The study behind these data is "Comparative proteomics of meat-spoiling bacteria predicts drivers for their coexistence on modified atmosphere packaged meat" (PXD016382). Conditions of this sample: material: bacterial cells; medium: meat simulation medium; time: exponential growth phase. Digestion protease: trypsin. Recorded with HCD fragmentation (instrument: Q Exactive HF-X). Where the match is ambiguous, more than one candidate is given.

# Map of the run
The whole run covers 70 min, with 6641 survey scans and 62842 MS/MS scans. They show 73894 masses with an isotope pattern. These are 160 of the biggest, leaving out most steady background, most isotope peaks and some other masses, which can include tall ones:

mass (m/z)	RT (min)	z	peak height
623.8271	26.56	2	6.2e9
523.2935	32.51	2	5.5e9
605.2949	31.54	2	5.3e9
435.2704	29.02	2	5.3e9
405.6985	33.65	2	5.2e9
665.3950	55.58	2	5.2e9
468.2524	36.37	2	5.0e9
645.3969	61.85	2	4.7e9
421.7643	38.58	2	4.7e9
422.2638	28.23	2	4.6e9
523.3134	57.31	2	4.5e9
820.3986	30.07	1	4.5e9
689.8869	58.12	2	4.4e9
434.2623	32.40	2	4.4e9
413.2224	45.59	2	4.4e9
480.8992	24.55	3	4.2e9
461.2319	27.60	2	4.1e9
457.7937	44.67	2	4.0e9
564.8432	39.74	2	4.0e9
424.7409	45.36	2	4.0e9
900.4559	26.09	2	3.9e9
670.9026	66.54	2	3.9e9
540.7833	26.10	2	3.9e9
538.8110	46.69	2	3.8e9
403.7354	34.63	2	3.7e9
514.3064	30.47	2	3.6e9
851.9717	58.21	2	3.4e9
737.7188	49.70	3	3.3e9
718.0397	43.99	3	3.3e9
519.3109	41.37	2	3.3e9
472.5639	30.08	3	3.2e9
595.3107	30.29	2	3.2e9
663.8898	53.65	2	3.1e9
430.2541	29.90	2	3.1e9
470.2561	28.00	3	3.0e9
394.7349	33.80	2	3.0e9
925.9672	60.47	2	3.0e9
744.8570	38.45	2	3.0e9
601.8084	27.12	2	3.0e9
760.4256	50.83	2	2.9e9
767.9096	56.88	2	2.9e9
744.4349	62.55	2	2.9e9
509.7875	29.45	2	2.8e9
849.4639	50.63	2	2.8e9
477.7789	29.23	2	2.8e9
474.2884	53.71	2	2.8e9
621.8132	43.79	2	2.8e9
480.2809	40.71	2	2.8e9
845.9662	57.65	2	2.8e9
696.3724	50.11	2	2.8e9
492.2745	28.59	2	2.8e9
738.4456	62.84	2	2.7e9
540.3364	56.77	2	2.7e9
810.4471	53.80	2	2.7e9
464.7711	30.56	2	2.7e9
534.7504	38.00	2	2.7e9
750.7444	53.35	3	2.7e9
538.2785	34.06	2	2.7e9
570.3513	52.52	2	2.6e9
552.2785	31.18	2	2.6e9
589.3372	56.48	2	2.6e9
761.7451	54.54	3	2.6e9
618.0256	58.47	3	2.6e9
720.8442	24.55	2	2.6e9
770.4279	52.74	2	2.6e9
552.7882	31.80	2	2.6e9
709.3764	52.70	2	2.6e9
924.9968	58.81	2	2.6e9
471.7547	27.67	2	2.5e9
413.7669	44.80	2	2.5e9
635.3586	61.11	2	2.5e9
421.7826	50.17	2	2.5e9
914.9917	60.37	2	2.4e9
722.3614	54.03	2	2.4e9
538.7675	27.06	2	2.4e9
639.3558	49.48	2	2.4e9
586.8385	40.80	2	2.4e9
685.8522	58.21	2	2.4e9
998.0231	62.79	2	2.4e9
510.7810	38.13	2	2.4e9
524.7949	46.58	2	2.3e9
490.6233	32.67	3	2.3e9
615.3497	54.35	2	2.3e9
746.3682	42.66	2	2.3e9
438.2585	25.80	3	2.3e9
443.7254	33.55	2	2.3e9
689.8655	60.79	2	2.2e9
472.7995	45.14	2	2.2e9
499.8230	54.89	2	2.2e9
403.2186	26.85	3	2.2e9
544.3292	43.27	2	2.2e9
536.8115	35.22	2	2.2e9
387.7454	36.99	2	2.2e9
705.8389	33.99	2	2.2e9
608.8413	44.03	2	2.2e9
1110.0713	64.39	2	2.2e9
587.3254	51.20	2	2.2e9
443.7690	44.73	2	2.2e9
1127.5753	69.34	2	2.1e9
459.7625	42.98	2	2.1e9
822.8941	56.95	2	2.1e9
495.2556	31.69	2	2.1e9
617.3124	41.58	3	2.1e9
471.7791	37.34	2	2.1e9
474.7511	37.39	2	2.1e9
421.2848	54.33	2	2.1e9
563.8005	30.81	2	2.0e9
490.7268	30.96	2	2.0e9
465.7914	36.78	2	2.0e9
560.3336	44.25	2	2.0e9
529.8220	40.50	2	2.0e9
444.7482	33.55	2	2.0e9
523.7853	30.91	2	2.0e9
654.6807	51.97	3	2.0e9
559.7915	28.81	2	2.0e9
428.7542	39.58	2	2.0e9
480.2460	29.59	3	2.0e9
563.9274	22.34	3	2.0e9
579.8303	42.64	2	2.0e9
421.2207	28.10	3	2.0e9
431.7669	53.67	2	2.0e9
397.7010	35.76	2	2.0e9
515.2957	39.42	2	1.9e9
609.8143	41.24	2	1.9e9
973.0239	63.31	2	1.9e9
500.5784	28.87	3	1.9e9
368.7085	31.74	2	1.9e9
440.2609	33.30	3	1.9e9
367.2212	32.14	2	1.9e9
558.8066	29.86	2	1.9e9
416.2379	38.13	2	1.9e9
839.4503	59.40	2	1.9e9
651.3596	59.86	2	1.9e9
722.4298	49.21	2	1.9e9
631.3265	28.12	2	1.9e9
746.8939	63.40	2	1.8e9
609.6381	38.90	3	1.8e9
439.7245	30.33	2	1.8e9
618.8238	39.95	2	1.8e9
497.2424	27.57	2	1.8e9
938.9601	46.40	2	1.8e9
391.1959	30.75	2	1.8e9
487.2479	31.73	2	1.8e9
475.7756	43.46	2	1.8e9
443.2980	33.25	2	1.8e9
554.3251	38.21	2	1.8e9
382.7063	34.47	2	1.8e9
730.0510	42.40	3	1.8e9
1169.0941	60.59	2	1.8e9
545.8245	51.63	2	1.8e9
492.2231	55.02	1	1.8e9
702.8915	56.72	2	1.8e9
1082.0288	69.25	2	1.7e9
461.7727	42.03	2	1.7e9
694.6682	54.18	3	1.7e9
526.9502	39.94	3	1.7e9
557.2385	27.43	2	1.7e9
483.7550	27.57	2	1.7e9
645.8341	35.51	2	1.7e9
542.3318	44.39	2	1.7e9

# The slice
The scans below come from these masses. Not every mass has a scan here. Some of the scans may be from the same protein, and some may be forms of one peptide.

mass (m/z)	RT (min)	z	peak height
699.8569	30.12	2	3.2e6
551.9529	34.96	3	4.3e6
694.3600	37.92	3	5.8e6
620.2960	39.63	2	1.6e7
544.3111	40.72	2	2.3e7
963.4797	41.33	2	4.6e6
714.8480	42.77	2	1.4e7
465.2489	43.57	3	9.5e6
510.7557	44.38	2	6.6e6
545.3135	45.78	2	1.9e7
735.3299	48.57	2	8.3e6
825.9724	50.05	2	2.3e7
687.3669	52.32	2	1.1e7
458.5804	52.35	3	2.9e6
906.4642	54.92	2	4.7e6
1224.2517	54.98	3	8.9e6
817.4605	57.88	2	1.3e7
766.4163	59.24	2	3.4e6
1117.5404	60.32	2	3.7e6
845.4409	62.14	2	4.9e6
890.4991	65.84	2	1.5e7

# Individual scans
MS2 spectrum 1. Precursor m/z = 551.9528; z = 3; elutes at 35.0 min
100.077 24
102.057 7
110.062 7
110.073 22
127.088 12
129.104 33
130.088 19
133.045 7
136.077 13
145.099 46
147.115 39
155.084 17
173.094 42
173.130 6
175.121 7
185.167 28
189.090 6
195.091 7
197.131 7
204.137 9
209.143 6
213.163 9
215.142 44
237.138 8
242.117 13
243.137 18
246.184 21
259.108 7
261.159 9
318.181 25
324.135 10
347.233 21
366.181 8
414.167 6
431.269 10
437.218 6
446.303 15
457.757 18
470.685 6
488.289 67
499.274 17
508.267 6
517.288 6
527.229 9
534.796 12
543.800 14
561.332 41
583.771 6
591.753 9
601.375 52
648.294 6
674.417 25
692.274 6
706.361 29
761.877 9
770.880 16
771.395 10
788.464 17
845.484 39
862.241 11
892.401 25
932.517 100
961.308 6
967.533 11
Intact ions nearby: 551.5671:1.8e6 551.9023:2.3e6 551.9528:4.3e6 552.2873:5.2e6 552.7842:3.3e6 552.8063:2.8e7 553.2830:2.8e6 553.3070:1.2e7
Leading candidate: LEGSYHGHDDALLVK - 99%
From: Glutamate-1-semialdehyde 2,1-aminomutase (hemL, A0AAW9JUB4)
Peak annotations:
imm(E)	102.057
imm(H)	110.073
y1-H2O	129.104
y1-NH3	130.088
imm(Y)	136.077
y1	147.115
a2	215.142
b2	243.137
y2	246.184
y10-H2O++	543.800
b11++	591.753
b12++	648.294
y13++	706.361
y14-H2O++	761.877
y14++	770.880
y9	967.533
Likely interfering peptide: ATSGNIDVTVK/2 at m/z 552.81, with b2 173.094, y3 347.233, y4 446.303, y5 561.332, y6 674.417, y7 788.464, y8 845.484, y9 932.517

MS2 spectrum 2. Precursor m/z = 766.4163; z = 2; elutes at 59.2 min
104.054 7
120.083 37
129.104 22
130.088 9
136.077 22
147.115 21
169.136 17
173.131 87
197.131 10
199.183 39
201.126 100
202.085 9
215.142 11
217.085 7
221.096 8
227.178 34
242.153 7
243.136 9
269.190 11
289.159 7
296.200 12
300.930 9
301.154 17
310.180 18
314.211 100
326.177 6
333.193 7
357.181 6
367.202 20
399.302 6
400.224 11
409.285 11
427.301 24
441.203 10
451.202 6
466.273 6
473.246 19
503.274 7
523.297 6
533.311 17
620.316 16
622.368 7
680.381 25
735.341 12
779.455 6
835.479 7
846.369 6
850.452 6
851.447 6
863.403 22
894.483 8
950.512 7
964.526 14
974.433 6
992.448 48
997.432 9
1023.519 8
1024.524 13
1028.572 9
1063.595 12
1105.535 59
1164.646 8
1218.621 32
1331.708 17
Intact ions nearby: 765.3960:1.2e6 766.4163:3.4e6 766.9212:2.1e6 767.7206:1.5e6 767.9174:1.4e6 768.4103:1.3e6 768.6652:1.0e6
Leading candidate: SILLLEQDFYYK - 99%
From: Uridine kinase (udk, A0AAW9JTT2)
Peak annotations:
imm(F)	120.083
y1-H2O	129.104
y1-NH3	130.088
imm(Y)	136.077
y1	147.115
a2	173.131
int. IL-CO	199.183
b2	201.126
int. LE-CO	215.142
int. IL	227.178
int. LE	243.136
b3-H2O	296.200
y2	310.180
b3	314.211
a4	399.302
b4-H2O	409.285
b4	427.301
y3	473.246
y4	620.316
y5	735.341
y6	863.403
y7-H2O	974.433
y7	992.448
y8	1105.535
y9	1218.621
y10	1331.708

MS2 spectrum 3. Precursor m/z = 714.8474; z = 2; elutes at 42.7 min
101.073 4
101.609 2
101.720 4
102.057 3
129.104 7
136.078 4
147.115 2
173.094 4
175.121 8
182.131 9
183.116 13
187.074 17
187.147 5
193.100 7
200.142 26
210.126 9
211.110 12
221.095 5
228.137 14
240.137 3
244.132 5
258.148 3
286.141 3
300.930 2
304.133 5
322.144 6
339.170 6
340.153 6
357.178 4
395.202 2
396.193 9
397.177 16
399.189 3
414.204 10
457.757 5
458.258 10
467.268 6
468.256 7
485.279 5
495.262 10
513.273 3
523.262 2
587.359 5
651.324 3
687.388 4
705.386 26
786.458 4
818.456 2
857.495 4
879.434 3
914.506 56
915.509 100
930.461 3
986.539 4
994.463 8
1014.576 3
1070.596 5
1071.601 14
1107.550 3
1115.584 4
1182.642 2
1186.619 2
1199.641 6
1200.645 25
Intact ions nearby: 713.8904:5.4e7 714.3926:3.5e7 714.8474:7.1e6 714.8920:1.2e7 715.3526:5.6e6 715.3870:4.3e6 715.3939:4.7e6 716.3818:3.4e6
Leading candidate: GYTLDDLQQM(+15.99)TK - 90%
From: Helix-turn-helix domain-containing protein (RAK27_06490, A0AAW9JXR2)
Peak annotations:
imm(Q)	101.073
y1-H2O	129.104
imm(Y)	136.078
y1	147.115
a2	193.100
b2	221.095
b3-H2O	304.133
b3	322.144
y3	395.202
y4	523.262
y5	651.324
y7	879.434
y8-CH4SO	930.461
y8	994.463
y9	1107.550
Likely interfering peptide: TAAAEEAVQEAAIR/2 at m/z 715.38, with b2 173.094, y1 175.121, b3 244.132, y6 687.388, y7 786.458, y8 857.495, y9 986.539, y10 1115.584, y11 1186.619

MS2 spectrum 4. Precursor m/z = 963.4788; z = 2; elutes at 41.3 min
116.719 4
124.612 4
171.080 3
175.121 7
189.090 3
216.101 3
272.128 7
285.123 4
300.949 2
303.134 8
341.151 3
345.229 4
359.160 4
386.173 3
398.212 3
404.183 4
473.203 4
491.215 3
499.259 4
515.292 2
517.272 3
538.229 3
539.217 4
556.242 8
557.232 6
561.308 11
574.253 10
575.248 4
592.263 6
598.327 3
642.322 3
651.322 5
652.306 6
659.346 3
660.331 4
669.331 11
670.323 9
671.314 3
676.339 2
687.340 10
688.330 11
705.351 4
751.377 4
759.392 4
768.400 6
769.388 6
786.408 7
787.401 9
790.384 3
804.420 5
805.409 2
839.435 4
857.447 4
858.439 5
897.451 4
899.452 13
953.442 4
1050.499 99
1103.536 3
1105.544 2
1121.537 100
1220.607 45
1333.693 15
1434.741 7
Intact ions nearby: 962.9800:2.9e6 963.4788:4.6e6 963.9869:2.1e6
Leading candidate: STTSNTLVAPYNDSEAVR as its M+1 isotope - 99%
From: Glutamate-1-semialdehyde 2,1-aminomutase (hemL, A0AAW9JUB4)
Peak annotations:
b2-H2O	171.080
y1	175.121
b2	189.090
int. NT	216.101
b3-H2O	272.128
int. TSN-H2O	285.123
int. TSN	303.134
y3	345.229
b4-H2O	359.160
int. TTSN	404.183
b5-H2O	473.203
b5	491.215
y5	561.308
b6-H2O	574.253
b6	592.263
y6	676.339
b7-H2O	687.340
b7-NH3	688.330
b7	705.351
b8-H2O	786.408
b8-NH3	787.401
y7	790.384
b8	804.420
b9-H2O	857.447
b9-NH3	858.439
y8	953.442
y9	1050.499
y10-H2O	1103.536
y10	1121.537
y11	1220.607
y12	1333.693
y13	1434.741

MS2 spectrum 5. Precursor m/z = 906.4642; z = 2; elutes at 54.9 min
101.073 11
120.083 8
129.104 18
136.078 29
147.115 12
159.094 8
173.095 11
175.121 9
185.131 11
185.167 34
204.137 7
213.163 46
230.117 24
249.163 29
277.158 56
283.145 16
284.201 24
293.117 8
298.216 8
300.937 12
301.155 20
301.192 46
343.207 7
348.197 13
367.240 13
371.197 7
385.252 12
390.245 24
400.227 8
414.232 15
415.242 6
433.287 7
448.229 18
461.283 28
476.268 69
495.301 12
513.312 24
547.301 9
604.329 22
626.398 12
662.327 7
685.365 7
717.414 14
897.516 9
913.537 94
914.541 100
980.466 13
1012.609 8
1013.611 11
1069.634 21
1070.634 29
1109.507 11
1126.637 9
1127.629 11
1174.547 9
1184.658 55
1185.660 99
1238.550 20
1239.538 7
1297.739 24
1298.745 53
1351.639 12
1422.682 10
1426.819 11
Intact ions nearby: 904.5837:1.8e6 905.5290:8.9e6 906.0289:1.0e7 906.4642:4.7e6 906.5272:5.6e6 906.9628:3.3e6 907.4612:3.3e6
Leading candidate: YLIAIEEGNFDVM(+15.99)PGK - 99%
From: Helix-turn-helix domain-containing protein (RAK27_06490, A0AAW9JXR2)
Peak annotations:
imm(F)	120.083
y1-H2O	129.104
imm(Y)	136.078
y1	147.115
y2	204.137
a2	249.163
b2	277.158
int. LIA	298.216
y3	301.192
b3	390.245
a4	433.287
y4	448.229
b4	461.283
y5	547.301
y6	662.327
y9	980.466
y10	1109.507
y11	1238.550
y12	1351.639
y13	1422.682

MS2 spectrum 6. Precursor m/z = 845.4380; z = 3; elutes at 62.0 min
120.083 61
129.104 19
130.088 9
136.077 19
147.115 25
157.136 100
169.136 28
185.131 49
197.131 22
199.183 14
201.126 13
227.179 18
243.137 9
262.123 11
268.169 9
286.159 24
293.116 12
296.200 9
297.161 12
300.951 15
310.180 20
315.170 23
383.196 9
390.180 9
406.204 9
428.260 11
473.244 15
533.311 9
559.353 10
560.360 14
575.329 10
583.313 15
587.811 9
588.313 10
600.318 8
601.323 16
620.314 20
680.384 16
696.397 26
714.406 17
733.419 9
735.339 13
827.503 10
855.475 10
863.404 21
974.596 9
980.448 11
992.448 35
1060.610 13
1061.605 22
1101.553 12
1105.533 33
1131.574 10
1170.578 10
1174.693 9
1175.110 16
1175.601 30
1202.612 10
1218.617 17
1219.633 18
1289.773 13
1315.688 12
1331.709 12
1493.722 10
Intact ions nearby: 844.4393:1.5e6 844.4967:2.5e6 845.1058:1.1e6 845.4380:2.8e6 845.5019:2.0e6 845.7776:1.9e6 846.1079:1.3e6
Leading candidate: AIFNQFSGHSILLLEQDFYYK as its M+1 isotope - 98%
From: Uridine kinase (udk, A0AAW9JTT2)
Peak annotations:
imm(F)	120.083
y1-H2O	129.104
y1-NH3	130.088
imm(Y)	136.077
y1	147.115
a2	157.136
b2	185.131
int. IL-CO	199.183
int. SI	201.126
int. IL	227.179
int. LE	243.137
int. FN	262.123
y2	310.180
int. FNQ	390.180
y3	473.244
y4	620.314
y5	735.339
y6	863.404
y7	992.448
y18++	1101.553
y8	1105.533
b11	1202.612
y9	1218.617
b12	1315.688
y10	1331.709

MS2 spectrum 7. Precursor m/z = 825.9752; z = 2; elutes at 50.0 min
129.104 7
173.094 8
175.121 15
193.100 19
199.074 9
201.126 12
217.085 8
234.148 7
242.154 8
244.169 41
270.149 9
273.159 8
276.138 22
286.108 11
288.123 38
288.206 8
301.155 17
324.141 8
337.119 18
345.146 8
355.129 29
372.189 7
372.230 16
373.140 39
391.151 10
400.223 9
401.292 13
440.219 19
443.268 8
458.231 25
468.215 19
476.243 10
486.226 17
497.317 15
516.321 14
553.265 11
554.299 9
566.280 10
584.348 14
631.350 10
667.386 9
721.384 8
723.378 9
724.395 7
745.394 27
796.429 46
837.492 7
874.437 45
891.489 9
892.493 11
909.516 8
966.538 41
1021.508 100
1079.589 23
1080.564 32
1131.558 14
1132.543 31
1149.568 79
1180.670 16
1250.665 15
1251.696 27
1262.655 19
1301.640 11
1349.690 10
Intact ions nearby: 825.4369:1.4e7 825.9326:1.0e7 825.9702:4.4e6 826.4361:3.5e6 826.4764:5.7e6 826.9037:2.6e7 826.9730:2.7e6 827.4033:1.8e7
Leading candidate: VGSGVATLGLPDSPGVPK - 90%
From: Glutamate-1-semialdehyde 2,1-aminomutase (hemL, A0AAW9JUB4)
Peak annotations:
a2	129.104
y2	244.169
a4	273.159
b4	301.155
a5	372.230
b5	400.223
y5	497.317
int. PDSPGV	553.265
b7-H2O	554.299
y6	584.348
b8-H2O	667.386
y8	796.429
b10-H2O	837.492
y9-NH3	892.493
y9	909.516
y10	966.538
y12	1180.670
y13	1251.696
Likely interfering peptide: ESSSIQFENDDLLR/2 at m/z 826.90, with y1 175.121, b2 217.085, y2 288.206, b4 391.151, y3 401.292, y4 516.321, y5 631.350, y6 745.394, y7 874.437, y8 1021.508, y9 1149.568, y10 1262.655, y11 1349.690

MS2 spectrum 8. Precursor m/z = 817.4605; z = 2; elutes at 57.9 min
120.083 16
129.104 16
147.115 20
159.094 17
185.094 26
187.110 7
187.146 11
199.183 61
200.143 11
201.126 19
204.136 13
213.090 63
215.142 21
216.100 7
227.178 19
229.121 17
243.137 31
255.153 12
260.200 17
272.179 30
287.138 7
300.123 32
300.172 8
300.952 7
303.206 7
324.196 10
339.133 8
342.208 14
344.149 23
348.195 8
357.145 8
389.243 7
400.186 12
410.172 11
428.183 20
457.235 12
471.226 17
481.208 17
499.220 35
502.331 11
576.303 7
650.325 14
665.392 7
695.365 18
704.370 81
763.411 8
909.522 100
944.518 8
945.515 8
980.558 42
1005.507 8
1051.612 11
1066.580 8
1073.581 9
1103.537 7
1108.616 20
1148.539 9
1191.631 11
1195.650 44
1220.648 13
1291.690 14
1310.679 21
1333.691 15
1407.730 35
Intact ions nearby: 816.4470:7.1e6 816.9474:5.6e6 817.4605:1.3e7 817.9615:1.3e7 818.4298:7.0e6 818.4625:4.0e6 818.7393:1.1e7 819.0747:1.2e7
Leading candidate: LIPDSGAAPFYLEIK - 99%
From: DUF3006 domain-containing protein (RAK27_07525, A0AAW9JSB1)
Peak annotations:
imm(F)	120.083
y1-H2O	129.104
y1	147.115
int. PD-CO	185.094
a2	199.183
int. PD	213.090
int. LE-CO	215.142
int. SGA	216.100
b2	227.178
int. LE	243.137
y2	260.200
int. SGAA	287.138
int. PDS	300.123
int. PDSG	357.145
y3	389.243
int. PDSGA	428.183
int. PDSGAA	499.220
y4	502.331
int. PFYLE	650.325
y5	665.392
y13-H2O++	695.365
y13++	704.370
int. PFYLEI	763.411
y7	909.522
y8	980.558
y10	1108.616
y11	1195.650
y12	1310.679
y13	1407.730
Likely interfering peptide: DIDVTTSNLVDISNK/2 at m/z 817.43, with b2 229.121, b3 344.149, y3 348.195, y5 576.303, y11 1191.631

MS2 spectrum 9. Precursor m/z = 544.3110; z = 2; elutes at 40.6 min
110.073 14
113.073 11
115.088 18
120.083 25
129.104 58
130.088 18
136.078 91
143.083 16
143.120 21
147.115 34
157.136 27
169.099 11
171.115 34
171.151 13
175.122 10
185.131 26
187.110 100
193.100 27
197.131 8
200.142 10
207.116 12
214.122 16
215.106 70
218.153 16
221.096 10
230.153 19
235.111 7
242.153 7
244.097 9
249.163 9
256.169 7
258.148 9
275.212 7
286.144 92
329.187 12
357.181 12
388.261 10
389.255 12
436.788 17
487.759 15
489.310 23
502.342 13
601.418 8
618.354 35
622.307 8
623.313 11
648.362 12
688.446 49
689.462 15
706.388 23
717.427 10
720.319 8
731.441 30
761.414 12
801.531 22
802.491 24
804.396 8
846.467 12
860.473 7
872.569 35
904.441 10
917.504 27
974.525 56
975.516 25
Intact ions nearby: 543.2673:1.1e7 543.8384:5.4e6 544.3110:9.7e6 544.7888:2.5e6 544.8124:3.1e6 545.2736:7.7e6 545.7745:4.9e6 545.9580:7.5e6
Leading candidate: LGDALETGIAK - 99%
From: Glutamate-1-semialdehyde 2,1-aminomutase (hemL, A0AAW9JUB4)
Peak annotations:
y1-H2O	129.104
y1-NH3	130.088
a2	143.120
y1	147.115
b2	171.115
y2-H2O	200.142
y2	218.153
int. GIA	242.153
int. GDA	244.097
a3	258.148
b3	286.144
a4	329.187
b4	357.181
y4	388.261
y5	489.310
y6	618.354
y7	731.441
y9	917.504
y10	974.525
Likely interfering peptide: DVALSVLNKK/2 at m/z 543.84, with b2 215.106, y2 275.212, y3 389.255, y4 502.342, y6 688.446, y7 801.531, y8 872.569

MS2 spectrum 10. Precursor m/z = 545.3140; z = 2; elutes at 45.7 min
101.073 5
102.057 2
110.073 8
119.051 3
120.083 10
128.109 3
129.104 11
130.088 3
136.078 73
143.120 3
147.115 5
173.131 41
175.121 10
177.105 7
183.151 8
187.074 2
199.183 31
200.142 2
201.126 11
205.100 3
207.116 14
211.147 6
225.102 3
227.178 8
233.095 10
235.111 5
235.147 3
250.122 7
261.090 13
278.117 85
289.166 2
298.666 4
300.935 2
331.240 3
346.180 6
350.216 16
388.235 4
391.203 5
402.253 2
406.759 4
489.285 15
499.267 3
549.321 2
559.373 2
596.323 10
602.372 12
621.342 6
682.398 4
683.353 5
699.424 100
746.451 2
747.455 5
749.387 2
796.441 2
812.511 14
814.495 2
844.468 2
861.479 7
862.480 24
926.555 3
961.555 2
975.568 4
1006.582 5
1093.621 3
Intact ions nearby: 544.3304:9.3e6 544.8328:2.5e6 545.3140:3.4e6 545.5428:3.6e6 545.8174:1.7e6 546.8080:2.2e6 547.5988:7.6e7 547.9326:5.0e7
Leading candidate: YNLPITVNR - 99%
From: Glutamate-1-semialdehyde 2,1-aminomutase (hemL, A0AAW9JUB4)
Peak annotations:
imm(Y)	136.078
int. TV-CO	173.131
y1	175.121
int. LP-CO	183.151
int. TV	201.126
int. LP	211.147
a2	250.122
b2-NH3	261.090
b2	278.117
y2	289.166
y6++	350.216
y3	388.235
b3	391.203
y7++	406.759
y4	489.285
y5	602.372
y6-NH3	682.398
y6	699.424
y7	812.511
y8	926.555

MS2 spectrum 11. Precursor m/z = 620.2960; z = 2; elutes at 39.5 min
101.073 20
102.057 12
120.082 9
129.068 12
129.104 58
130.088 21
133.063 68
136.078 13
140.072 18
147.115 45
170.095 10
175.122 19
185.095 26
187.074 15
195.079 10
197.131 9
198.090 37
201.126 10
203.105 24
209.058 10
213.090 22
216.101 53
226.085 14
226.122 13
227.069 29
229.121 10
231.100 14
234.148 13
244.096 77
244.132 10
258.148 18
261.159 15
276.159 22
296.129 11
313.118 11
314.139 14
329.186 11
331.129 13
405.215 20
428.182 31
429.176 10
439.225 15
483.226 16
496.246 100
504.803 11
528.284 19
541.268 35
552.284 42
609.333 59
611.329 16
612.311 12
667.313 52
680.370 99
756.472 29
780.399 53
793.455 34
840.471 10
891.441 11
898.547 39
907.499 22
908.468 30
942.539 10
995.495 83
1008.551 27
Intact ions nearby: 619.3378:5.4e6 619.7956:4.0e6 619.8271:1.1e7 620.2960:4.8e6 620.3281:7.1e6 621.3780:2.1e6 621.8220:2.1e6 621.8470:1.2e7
Leading candidate: DQSQLDFTER as its M+1 isotope - 99%
From: Uridine kinase (udk, A0AAW9JTT2)
Peak annotations:
imm(Q)	101.073
imm(E)	102.057
imm(F)	120.082
y1	175.122
a2	216.101
b2-H2O	226.085
b2-NH3	227.069
b2	244.096
b3-H2O	313.118
int. SQL	329.186
b3	331.129
y3	405.215
y4	552.284
y5	667.313
y6	780.399
y7	908.468
y8	995.495

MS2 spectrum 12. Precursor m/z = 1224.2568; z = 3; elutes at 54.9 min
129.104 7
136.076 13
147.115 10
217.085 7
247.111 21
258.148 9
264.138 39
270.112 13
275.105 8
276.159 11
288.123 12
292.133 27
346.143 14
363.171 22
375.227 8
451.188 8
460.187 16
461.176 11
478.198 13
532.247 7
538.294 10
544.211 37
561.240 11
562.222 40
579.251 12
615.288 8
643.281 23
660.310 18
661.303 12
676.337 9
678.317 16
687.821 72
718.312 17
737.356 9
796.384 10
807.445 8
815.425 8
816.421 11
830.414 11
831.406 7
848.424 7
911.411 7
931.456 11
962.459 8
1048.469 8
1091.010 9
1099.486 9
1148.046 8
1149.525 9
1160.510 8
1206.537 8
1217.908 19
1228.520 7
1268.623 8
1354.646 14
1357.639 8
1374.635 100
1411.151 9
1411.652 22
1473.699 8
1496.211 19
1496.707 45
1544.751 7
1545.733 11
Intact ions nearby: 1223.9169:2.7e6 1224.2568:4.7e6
Leading candidate: QYADTVGLNGDQLLEQYTDAVPQTHDEEYVEK as its M+2 isotope - 50% or QYADTVGLNGDQLLEQ(+0.98)YTDAVPQTHDEEYVEK as its M+1 isotope - 20% or QYADTVGLN(+0.98)GDQLLEQYTDAVPQTHDEEYVEK as its M+1 isotope - 15% or QYADTVGLNGDQ(+0.98)LLEQYTDAVPQTHDEEYVEK as its M+1 isotope - 10%
A deamidated peptide is hard to tell from a heavier isotope of the unmodified one.
From: Helix-turn-helix domain-containing protein (RAK27_06490, A0AAW9JXR2)
Peak annotations (first sequence):
y1-H2O	129.104
imm(Y)	136.076
y1	147.115
int. DT	217.085
y2-H2O	258.148
a2	264.138
int. ADT-H2O	270.112
b2-NH3	275.105
y2	276.159
int. ADT	288.123
b2	292.133
b3-NH3	346.143
b3	363.171
y3	375.227
int. YADT	451.188
b4-H2O	460.187
b4-NH3	461.176
b4	478.198
y4	538.294
b5-H2O	561.240
b5-NH3	562.222
b5	579.251
b6-H2O	660.310
b6	678.317
y11++	687.821
b7-NH3	718.312
y12++	737.356
y6	796.384
b8-H2O	830.414
b8-NH3	831.406
b8	848.424
y7	911.411
b9	962.459
y8	1048.469
y18++	1091.010
y9	1149.525
p-NH3+++	1217.908
b13-H2O	1357.639
y11	1374.635
y24++	1411.151
y24++ isotope	1411.652
y12	1473.699
y26++	1496.211
y26++ isotope	1496.707
y13	1544.751
y27++	1545.733

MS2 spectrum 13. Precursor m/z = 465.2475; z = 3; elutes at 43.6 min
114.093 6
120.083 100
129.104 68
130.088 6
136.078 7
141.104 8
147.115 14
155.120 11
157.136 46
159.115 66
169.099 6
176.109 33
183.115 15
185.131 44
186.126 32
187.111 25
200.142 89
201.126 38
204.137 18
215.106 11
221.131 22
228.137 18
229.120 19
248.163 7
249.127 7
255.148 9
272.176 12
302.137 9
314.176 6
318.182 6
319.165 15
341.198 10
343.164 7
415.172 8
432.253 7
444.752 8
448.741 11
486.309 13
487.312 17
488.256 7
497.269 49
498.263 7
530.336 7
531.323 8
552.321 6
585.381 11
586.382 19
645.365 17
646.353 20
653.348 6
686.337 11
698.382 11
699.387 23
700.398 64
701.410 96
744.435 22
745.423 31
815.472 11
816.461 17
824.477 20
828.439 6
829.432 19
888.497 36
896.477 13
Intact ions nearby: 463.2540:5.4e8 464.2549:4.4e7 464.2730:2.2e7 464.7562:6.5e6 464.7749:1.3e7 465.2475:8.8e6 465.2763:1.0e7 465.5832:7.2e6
Leading candidate: SVDVPPIVMDHGK - 99%
From: Glutamate-1-semialdehyde 2,1-aminomutase (hemL, A0AAW9JUB4)
Peak annotations:
y1-H2O	129.104
y1-NH3	130.088
y1	147.115
a2	159.115
b2-H2O	169.099
y2-H2O	186.126
b2	187.111
y2	204.137
b3	302.137
y3	341.198
y8++	448.741
y9++	497.269
b5	498.263
y6	686.337
y8	896.477
Likely interfering peptide: LAVDVLNGK/2 at m/z 464.78, with b2 185.131, y3 318.182, y5 530.336, y6 645.365, y7 744.435, y8 815.472

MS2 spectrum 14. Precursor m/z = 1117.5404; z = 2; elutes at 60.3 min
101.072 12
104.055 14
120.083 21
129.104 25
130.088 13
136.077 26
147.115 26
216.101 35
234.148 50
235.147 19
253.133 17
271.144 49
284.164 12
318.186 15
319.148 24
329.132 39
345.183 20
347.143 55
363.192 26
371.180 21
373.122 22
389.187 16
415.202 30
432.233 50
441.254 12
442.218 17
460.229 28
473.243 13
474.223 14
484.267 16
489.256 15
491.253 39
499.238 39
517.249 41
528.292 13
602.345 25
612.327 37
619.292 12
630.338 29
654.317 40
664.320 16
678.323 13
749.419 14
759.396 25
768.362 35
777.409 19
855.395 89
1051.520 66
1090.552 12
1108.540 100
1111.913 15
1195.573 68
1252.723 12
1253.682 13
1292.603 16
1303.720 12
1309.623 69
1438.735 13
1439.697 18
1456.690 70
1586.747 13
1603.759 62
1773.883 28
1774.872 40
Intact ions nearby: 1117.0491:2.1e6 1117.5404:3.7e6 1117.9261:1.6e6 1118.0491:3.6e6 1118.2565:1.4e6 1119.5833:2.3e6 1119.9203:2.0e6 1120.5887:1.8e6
Leading candidate: AGSMIGLFFNSGPVSNYQESK as its M+1 isotope - 90%
From: Glutamate-1-semialdehyde 2,1-aminomutase (hemL, A0AAW9JUB4)
Peak annotations:
a2	101.072
imm(M)	104.055
imm(F)	120.083
y1-H2O	129.104
y1-NH3	130.088
imm(Y)	136.077
y1	147.115
b3	216.101
y2	234.148
int. PVS	284.164
int. GLF	318.186
a4	319.148
b4-H2O	329.132
y3-H2O	345.183
b4	347.143
y3	363.192
int. GSMI	389.187
a5	432.233
b5-H2O	442.218
b5	460.229
y4-H2O	473.243
y4-NH3	474.223
a6	489.256
y4	491.253
b6-H2O	499.238
b6	517.249
a7	602.345
b7-H2O	612.327
b7	630.338
y5	654.317
b8-H2O	759.396
y6	768.362
b8	777.409
y7	855.395
y9	1051.520
y10	1108.540
y11	1195.573
y12-NH3	1292.603
y12	1309.623
y13	1456.690
y14-NH3	1586.747
y14	1603.759
y16	1773.883
y16 isotope	1774.872

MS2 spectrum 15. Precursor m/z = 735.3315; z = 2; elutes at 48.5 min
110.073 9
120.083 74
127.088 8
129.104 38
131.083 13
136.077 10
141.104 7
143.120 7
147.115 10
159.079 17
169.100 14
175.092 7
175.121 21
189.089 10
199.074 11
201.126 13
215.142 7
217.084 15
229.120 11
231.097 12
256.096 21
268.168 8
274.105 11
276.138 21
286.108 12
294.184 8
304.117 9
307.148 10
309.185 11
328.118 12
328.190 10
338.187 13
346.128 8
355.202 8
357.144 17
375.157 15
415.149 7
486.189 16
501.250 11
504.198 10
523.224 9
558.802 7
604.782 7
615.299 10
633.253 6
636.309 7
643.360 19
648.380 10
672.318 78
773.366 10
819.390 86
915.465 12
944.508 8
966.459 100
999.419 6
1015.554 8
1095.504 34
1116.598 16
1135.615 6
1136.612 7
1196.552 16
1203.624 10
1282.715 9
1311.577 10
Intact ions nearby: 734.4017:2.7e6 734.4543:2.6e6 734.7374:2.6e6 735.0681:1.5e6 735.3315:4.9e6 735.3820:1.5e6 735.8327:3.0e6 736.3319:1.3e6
Leading candidate: ASDTEFFGNYYR - 99%
From: Glutamate-1-semialdehyde 2,1-aminomutase (hemL, A0AAW9JUB4)
Peak annotations:
imm(F)	120.083
a2	131.083
imm(Y)	136.077
b2	159.079
y1	175.121
int. DT-CO	189.089
int. DT-H2O	199.074
int. DT	217.084
b3-H2O	256.096
b3	274.105
int. SDT-H2O	286.108
int. SDT	304.117
int. DTE-H2O	328.118
y2	338.187
int. DTE	346.128
b4-H2O	357.144
b4	375.157
b5-H2O	486.189
y3	501.250
b5	504.198
y4	615.299
b6-H2O	633.253
y5	672.318
y6	819.390
y7	966.459
y8	1095.504
y9	1196.552
y10	1311.577
Likely interfering peptide: APVSPWGQPALGYK/2 at m/z 735.90, with y1 147.115, b2 169.100, b3 268.168, b4 355.202, y6 648.380, y10 1116.598, y11 1203.624

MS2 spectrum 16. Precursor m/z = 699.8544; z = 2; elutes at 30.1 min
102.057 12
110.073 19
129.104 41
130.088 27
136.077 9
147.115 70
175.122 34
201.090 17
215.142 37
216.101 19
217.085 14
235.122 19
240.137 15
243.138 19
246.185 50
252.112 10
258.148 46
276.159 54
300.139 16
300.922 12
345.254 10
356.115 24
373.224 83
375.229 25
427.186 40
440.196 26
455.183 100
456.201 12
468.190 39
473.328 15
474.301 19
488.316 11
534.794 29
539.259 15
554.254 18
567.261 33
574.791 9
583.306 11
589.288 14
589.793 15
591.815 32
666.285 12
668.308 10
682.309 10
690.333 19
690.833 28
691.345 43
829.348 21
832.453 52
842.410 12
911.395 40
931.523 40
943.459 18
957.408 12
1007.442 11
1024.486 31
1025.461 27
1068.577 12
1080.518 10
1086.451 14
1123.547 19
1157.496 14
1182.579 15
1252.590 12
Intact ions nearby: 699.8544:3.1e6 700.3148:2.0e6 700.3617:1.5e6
Leading candidate: SENHVTNELVEK - 99%
From: Helix-turn-helix domain-containing protein (RAK27_06490, A0AAW9JXR2)
Peak annotations:
imm(E)	102.057
imm(H)	110.073
y1-H2O	129.104
y1-NH3	130.088
y1	147.115
int. TN	216.101
b2	217.085
int. NH	252.112
y2-H2O	258.148
y2	276.159
y3	375.229
a4	440.196
b8++	456.201
b4	468.190
y4	488.316
y9++	534.794
b5	567.261
y10-NH3++	583.306
y10++	591.815
b6	668.308
p-NH3++	691.345
y7	832.453
b8	911.395
y8	931.523
b9	1024.486
y9	1068.577
b10	1123.547
b11	1252.590
Likely interfering peptide: ELAEQYNM(+15.99)EEK/2 at m/z 700.31, with b2 243.138, y5 666.285, y6 829.348, y7 957.408, y8 1086.451, y9 1157.496

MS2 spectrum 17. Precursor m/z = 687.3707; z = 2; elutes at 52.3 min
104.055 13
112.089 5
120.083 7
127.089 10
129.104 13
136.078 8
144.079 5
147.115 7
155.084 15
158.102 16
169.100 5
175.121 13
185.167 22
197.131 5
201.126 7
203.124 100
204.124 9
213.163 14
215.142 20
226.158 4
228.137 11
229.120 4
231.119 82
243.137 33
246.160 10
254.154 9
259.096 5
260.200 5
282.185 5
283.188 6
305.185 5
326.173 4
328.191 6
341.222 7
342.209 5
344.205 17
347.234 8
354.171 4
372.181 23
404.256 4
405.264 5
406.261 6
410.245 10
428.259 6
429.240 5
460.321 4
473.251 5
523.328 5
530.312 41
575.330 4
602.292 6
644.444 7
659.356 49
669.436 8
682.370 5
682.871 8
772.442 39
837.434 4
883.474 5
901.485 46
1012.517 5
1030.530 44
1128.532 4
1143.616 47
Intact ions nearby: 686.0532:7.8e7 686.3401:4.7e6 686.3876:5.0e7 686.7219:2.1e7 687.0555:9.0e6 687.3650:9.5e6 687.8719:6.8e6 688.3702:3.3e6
Leading candidate: MVLEEIEGNIAR - 99%
From: DUF3006 domain-containing protein (RAK27_07525, A0AAW9JSB1)
Peak annotations:
imm(M)	104.055
imm(R-NH3)	112.089
y1	175.121
int. VL-CO	185.167
a2	203.124
int. VL	213.163
int. LE-CO	215.142
int. NI	228.137
b2	231.119
int. LE	243.137
y2	246.160
int. EE	259.096
int. VLE	342.209
b3	344.205
int. LEE-H2O	354.171
int. LEE	372.181
b4	473.251
y5	530.312
b5	602.292
y6	659.356
y7	772.442
y8-H2O	883.474
y8	901.485
y9-H2O	1012.517
y9	1030.530
y10	1143.616

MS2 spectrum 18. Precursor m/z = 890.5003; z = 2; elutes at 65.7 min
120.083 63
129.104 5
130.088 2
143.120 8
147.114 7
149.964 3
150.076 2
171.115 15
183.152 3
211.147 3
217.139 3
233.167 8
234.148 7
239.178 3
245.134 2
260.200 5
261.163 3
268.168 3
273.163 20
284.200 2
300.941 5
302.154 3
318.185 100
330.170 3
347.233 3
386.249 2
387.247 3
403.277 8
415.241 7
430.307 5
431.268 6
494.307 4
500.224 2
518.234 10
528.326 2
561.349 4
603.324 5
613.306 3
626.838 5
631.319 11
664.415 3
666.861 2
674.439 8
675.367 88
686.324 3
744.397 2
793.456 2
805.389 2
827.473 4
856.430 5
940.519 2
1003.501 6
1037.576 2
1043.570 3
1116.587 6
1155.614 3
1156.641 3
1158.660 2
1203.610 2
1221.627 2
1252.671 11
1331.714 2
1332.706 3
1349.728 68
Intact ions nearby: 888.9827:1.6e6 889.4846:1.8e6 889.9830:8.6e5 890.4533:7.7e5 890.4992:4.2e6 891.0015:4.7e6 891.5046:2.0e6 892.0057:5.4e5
Leading candidate: GIFLPPSQFEGLFLSK - 99%
From: Glutamate-1-semialdehyde 2,1-aminomutase (hemL, A0AAW9JUB4)
Peak annotations:
imm(F)	120.083
y1-H2O	129.104
y1-NH3	130.088
a2	143.120
y1	147.114
b2	171.115
int. LP-CO	183.152
int. LP	211.147
int. IF-CO	233.167
y2	234.148
int. IF	261.163
b3	318.185
y3	347.233
a4	403.277
b4	431.268
y4	494.307
b5	528.326
y11++	626.838
y6	664.415
y12-NH3++	666.861
y12++	675.367
int. PPSQFE	686.324
y7	793.456
y8	940.519
b10	1116.587
y10	1155.614
y11	1252.671
y12-H2O	1331.714
y12-NH3	1332.706
y12	1349.728

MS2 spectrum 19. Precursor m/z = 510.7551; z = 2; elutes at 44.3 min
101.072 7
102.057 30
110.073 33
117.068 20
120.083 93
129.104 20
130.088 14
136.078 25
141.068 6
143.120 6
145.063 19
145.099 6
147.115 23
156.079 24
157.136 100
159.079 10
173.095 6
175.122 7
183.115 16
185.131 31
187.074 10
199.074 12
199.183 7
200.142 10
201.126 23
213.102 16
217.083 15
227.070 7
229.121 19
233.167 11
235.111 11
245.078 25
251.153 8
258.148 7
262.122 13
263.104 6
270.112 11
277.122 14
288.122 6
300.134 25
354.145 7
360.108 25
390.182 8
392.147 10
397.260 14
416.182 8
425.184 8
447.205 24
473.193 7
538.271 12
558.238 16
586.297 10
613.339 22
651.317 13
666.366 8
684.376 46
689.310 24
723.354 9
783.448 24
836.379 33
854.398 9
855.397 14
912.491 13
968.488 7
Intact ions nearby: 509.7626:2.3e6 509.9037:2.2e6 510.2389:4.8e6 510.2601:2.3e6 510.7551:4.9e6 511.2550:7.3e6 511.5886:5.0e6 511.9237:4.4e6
Leading candidate: AIFNQFSGH - 99%
From: Uridine kinase (udk, A0AAW9JTT2)
Peak annotations:
imm(Q)	101.072
imm(H)	110.073
imm(F)	120.083
y1	156.079
a2	157.136
b2	185.131
y2	213.102
y3	300.134
int. FNQ	390.182
y4	447.205
y5-NH3	558.238
y6	689.310
y7	836.379

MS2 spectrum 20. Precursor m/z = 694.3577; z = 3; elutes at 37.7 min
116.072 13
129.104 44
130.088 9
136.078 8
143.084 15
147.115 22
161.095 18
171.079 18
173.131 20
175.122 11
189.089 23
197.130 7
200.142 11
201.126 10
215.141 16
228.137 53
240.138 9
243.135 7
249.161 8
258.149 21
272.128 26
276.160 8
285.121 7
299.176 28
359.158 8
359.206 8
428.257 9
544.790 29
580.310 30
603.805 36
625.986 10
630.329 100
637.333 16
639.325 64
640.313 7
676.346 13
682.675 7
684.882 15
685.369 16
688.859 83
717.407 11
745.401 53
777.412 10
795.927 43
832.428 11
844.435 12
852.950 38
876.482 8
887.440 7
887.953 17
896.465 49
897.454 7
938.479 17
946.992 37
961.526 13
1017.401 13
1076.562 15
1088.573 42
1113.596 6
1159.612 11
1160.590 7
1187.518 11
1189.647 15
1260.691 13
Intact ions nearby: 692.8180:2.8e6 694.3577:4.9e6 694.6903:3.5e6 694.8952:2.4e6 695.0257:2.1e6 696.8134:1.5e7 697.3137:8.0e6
Leading candidate: STTSNTLVAPYNDSEAVRR - 99%
From: Glutamate-1-semialdehyde 2,1-aminomutase (hemL, A0AAW9JUB4)
Peak annotations:
imm(Y)	136.078
a2	161.095
b2-H2O	171.079
y1	175.122
b2	189.089
int. TL-H2O	197.130
int. TL	215.141
b3-H2O	272.128
b4-H2O	359.158
y6++	359.206
y10++	603.805
y11++	639.325
y12++	688.859
y6	717.407
y13++	745.401
y14++	795.927
y15-NH3++	844.435
y15++	852.950
y16-NH3++	887.953
y16++	896.465
y17-NH3++	938.479
y17++	946.992
Likely interfering peptide: KAIDAITETAVEK/2 at m/z 694.89, with y1 147.115, b2 200.142, y2 276.160, b4 428.257, y7 777.412, y10 1076.562, y11 1189.647, y12 1260.691

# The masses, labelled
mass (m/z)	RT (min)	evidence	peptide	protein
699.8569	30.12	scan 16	SENHVTNELVEK	Helix-turn-helix domain-containing protein (A0AAW9JXR2)
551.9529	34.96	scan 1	LEGSYHGHDDALLVK	hemL
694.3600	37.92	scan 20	STTSNTLVAPYNDSEAVRR	hemL
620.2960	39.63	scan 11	DQSQLDFTER as its M+1 isotope	udk
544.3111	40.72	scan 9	LGDALETGIAK	hemL
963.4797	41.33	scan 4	STTSNTLVAPYNDSEAVR as its M+1 isotope	hemL
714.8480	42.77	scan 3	GYTLDDLQQM(+15.99)TK	Helix-turn-helix domain-containing protein (A0AAW9JXR2)
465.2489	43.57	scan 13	SVDVPPIVMDHGK	hemL
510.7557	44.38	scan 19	AIFNQFSGH	udk
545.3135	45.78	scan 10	YNLPITVNR	hemL
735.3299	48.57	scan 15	ASDTEFFGNYYR	hemL
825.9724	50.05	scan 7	VGSGVATLGLPDSPGVPK	hemL
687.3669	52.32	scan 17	MVLEEIEGNIAR	DUF3006 domain-containing protein (A0AAW9JSB1)
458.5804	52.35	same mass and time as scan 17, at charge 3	MVLEEIEGNIAR	DUF3006 domain-containing protein (A0AAW9JSB1)
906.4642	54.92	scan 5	YLIAIEEGNFDVM(+15.99)PGK	Helix-turn-helix domain-containing protein (A0AAW9JXR2)
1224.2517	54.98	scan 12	QYADTVGLNGDQLLEQYTDAVPQTHDEEYVEK as its M+2 isotope (uncertain)	Helix-turn-helix domain-containing protein (A0AAW9JXR2)
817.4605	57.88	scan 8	LIPDSGAAPFYLEIK	DUF3006 domain-containing protein (A0AAW9JSB1)
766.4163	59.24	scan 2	SILLLEQDFYYK	udk
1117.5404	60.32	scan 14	AGSMIGLFFNSGPVSNYQESK as its M+1 isotope	hemL
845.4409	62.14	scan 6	AIFNQFSGHSILLLEQDFYYK as its M+1 isotope	udk
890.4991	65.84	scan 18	GIFLPPSQFEGLFLSK	hemL

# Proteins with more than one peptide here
- Scans 1, 4, 7, 9, 10, 13, 14, 15, 18 and 20: 10 peptides of Glutamate-1-semialdehyde 2,1-aminomutase (hemL, A0AAW9JUB4). These scans cover residues 31-43, 141-192, 329-339, 344-385 and 391-406 of its 431 residues.
- Scans 2, 6, 11 and 19: 4 peptides of Uridine kinase (udk, A0AAW9JTT2). These scans cover residues 25-55 of its 209 residues.
- Scans 3, 5, 12 and 16: 4 peptides of Helix-turn-helix domain-containing protein (RAK27_06490, A0AAW9JXR2). These scans cover residues 16-27, 32-47, 56-87 and 95-106 of its 294 residues.
- Scans 8 and 17: 2 peptides of DUF3006 domain-containing protein (RAK27_07525, A0AAW9JSB1). These scans cover residues 3-29 of its 84 residues.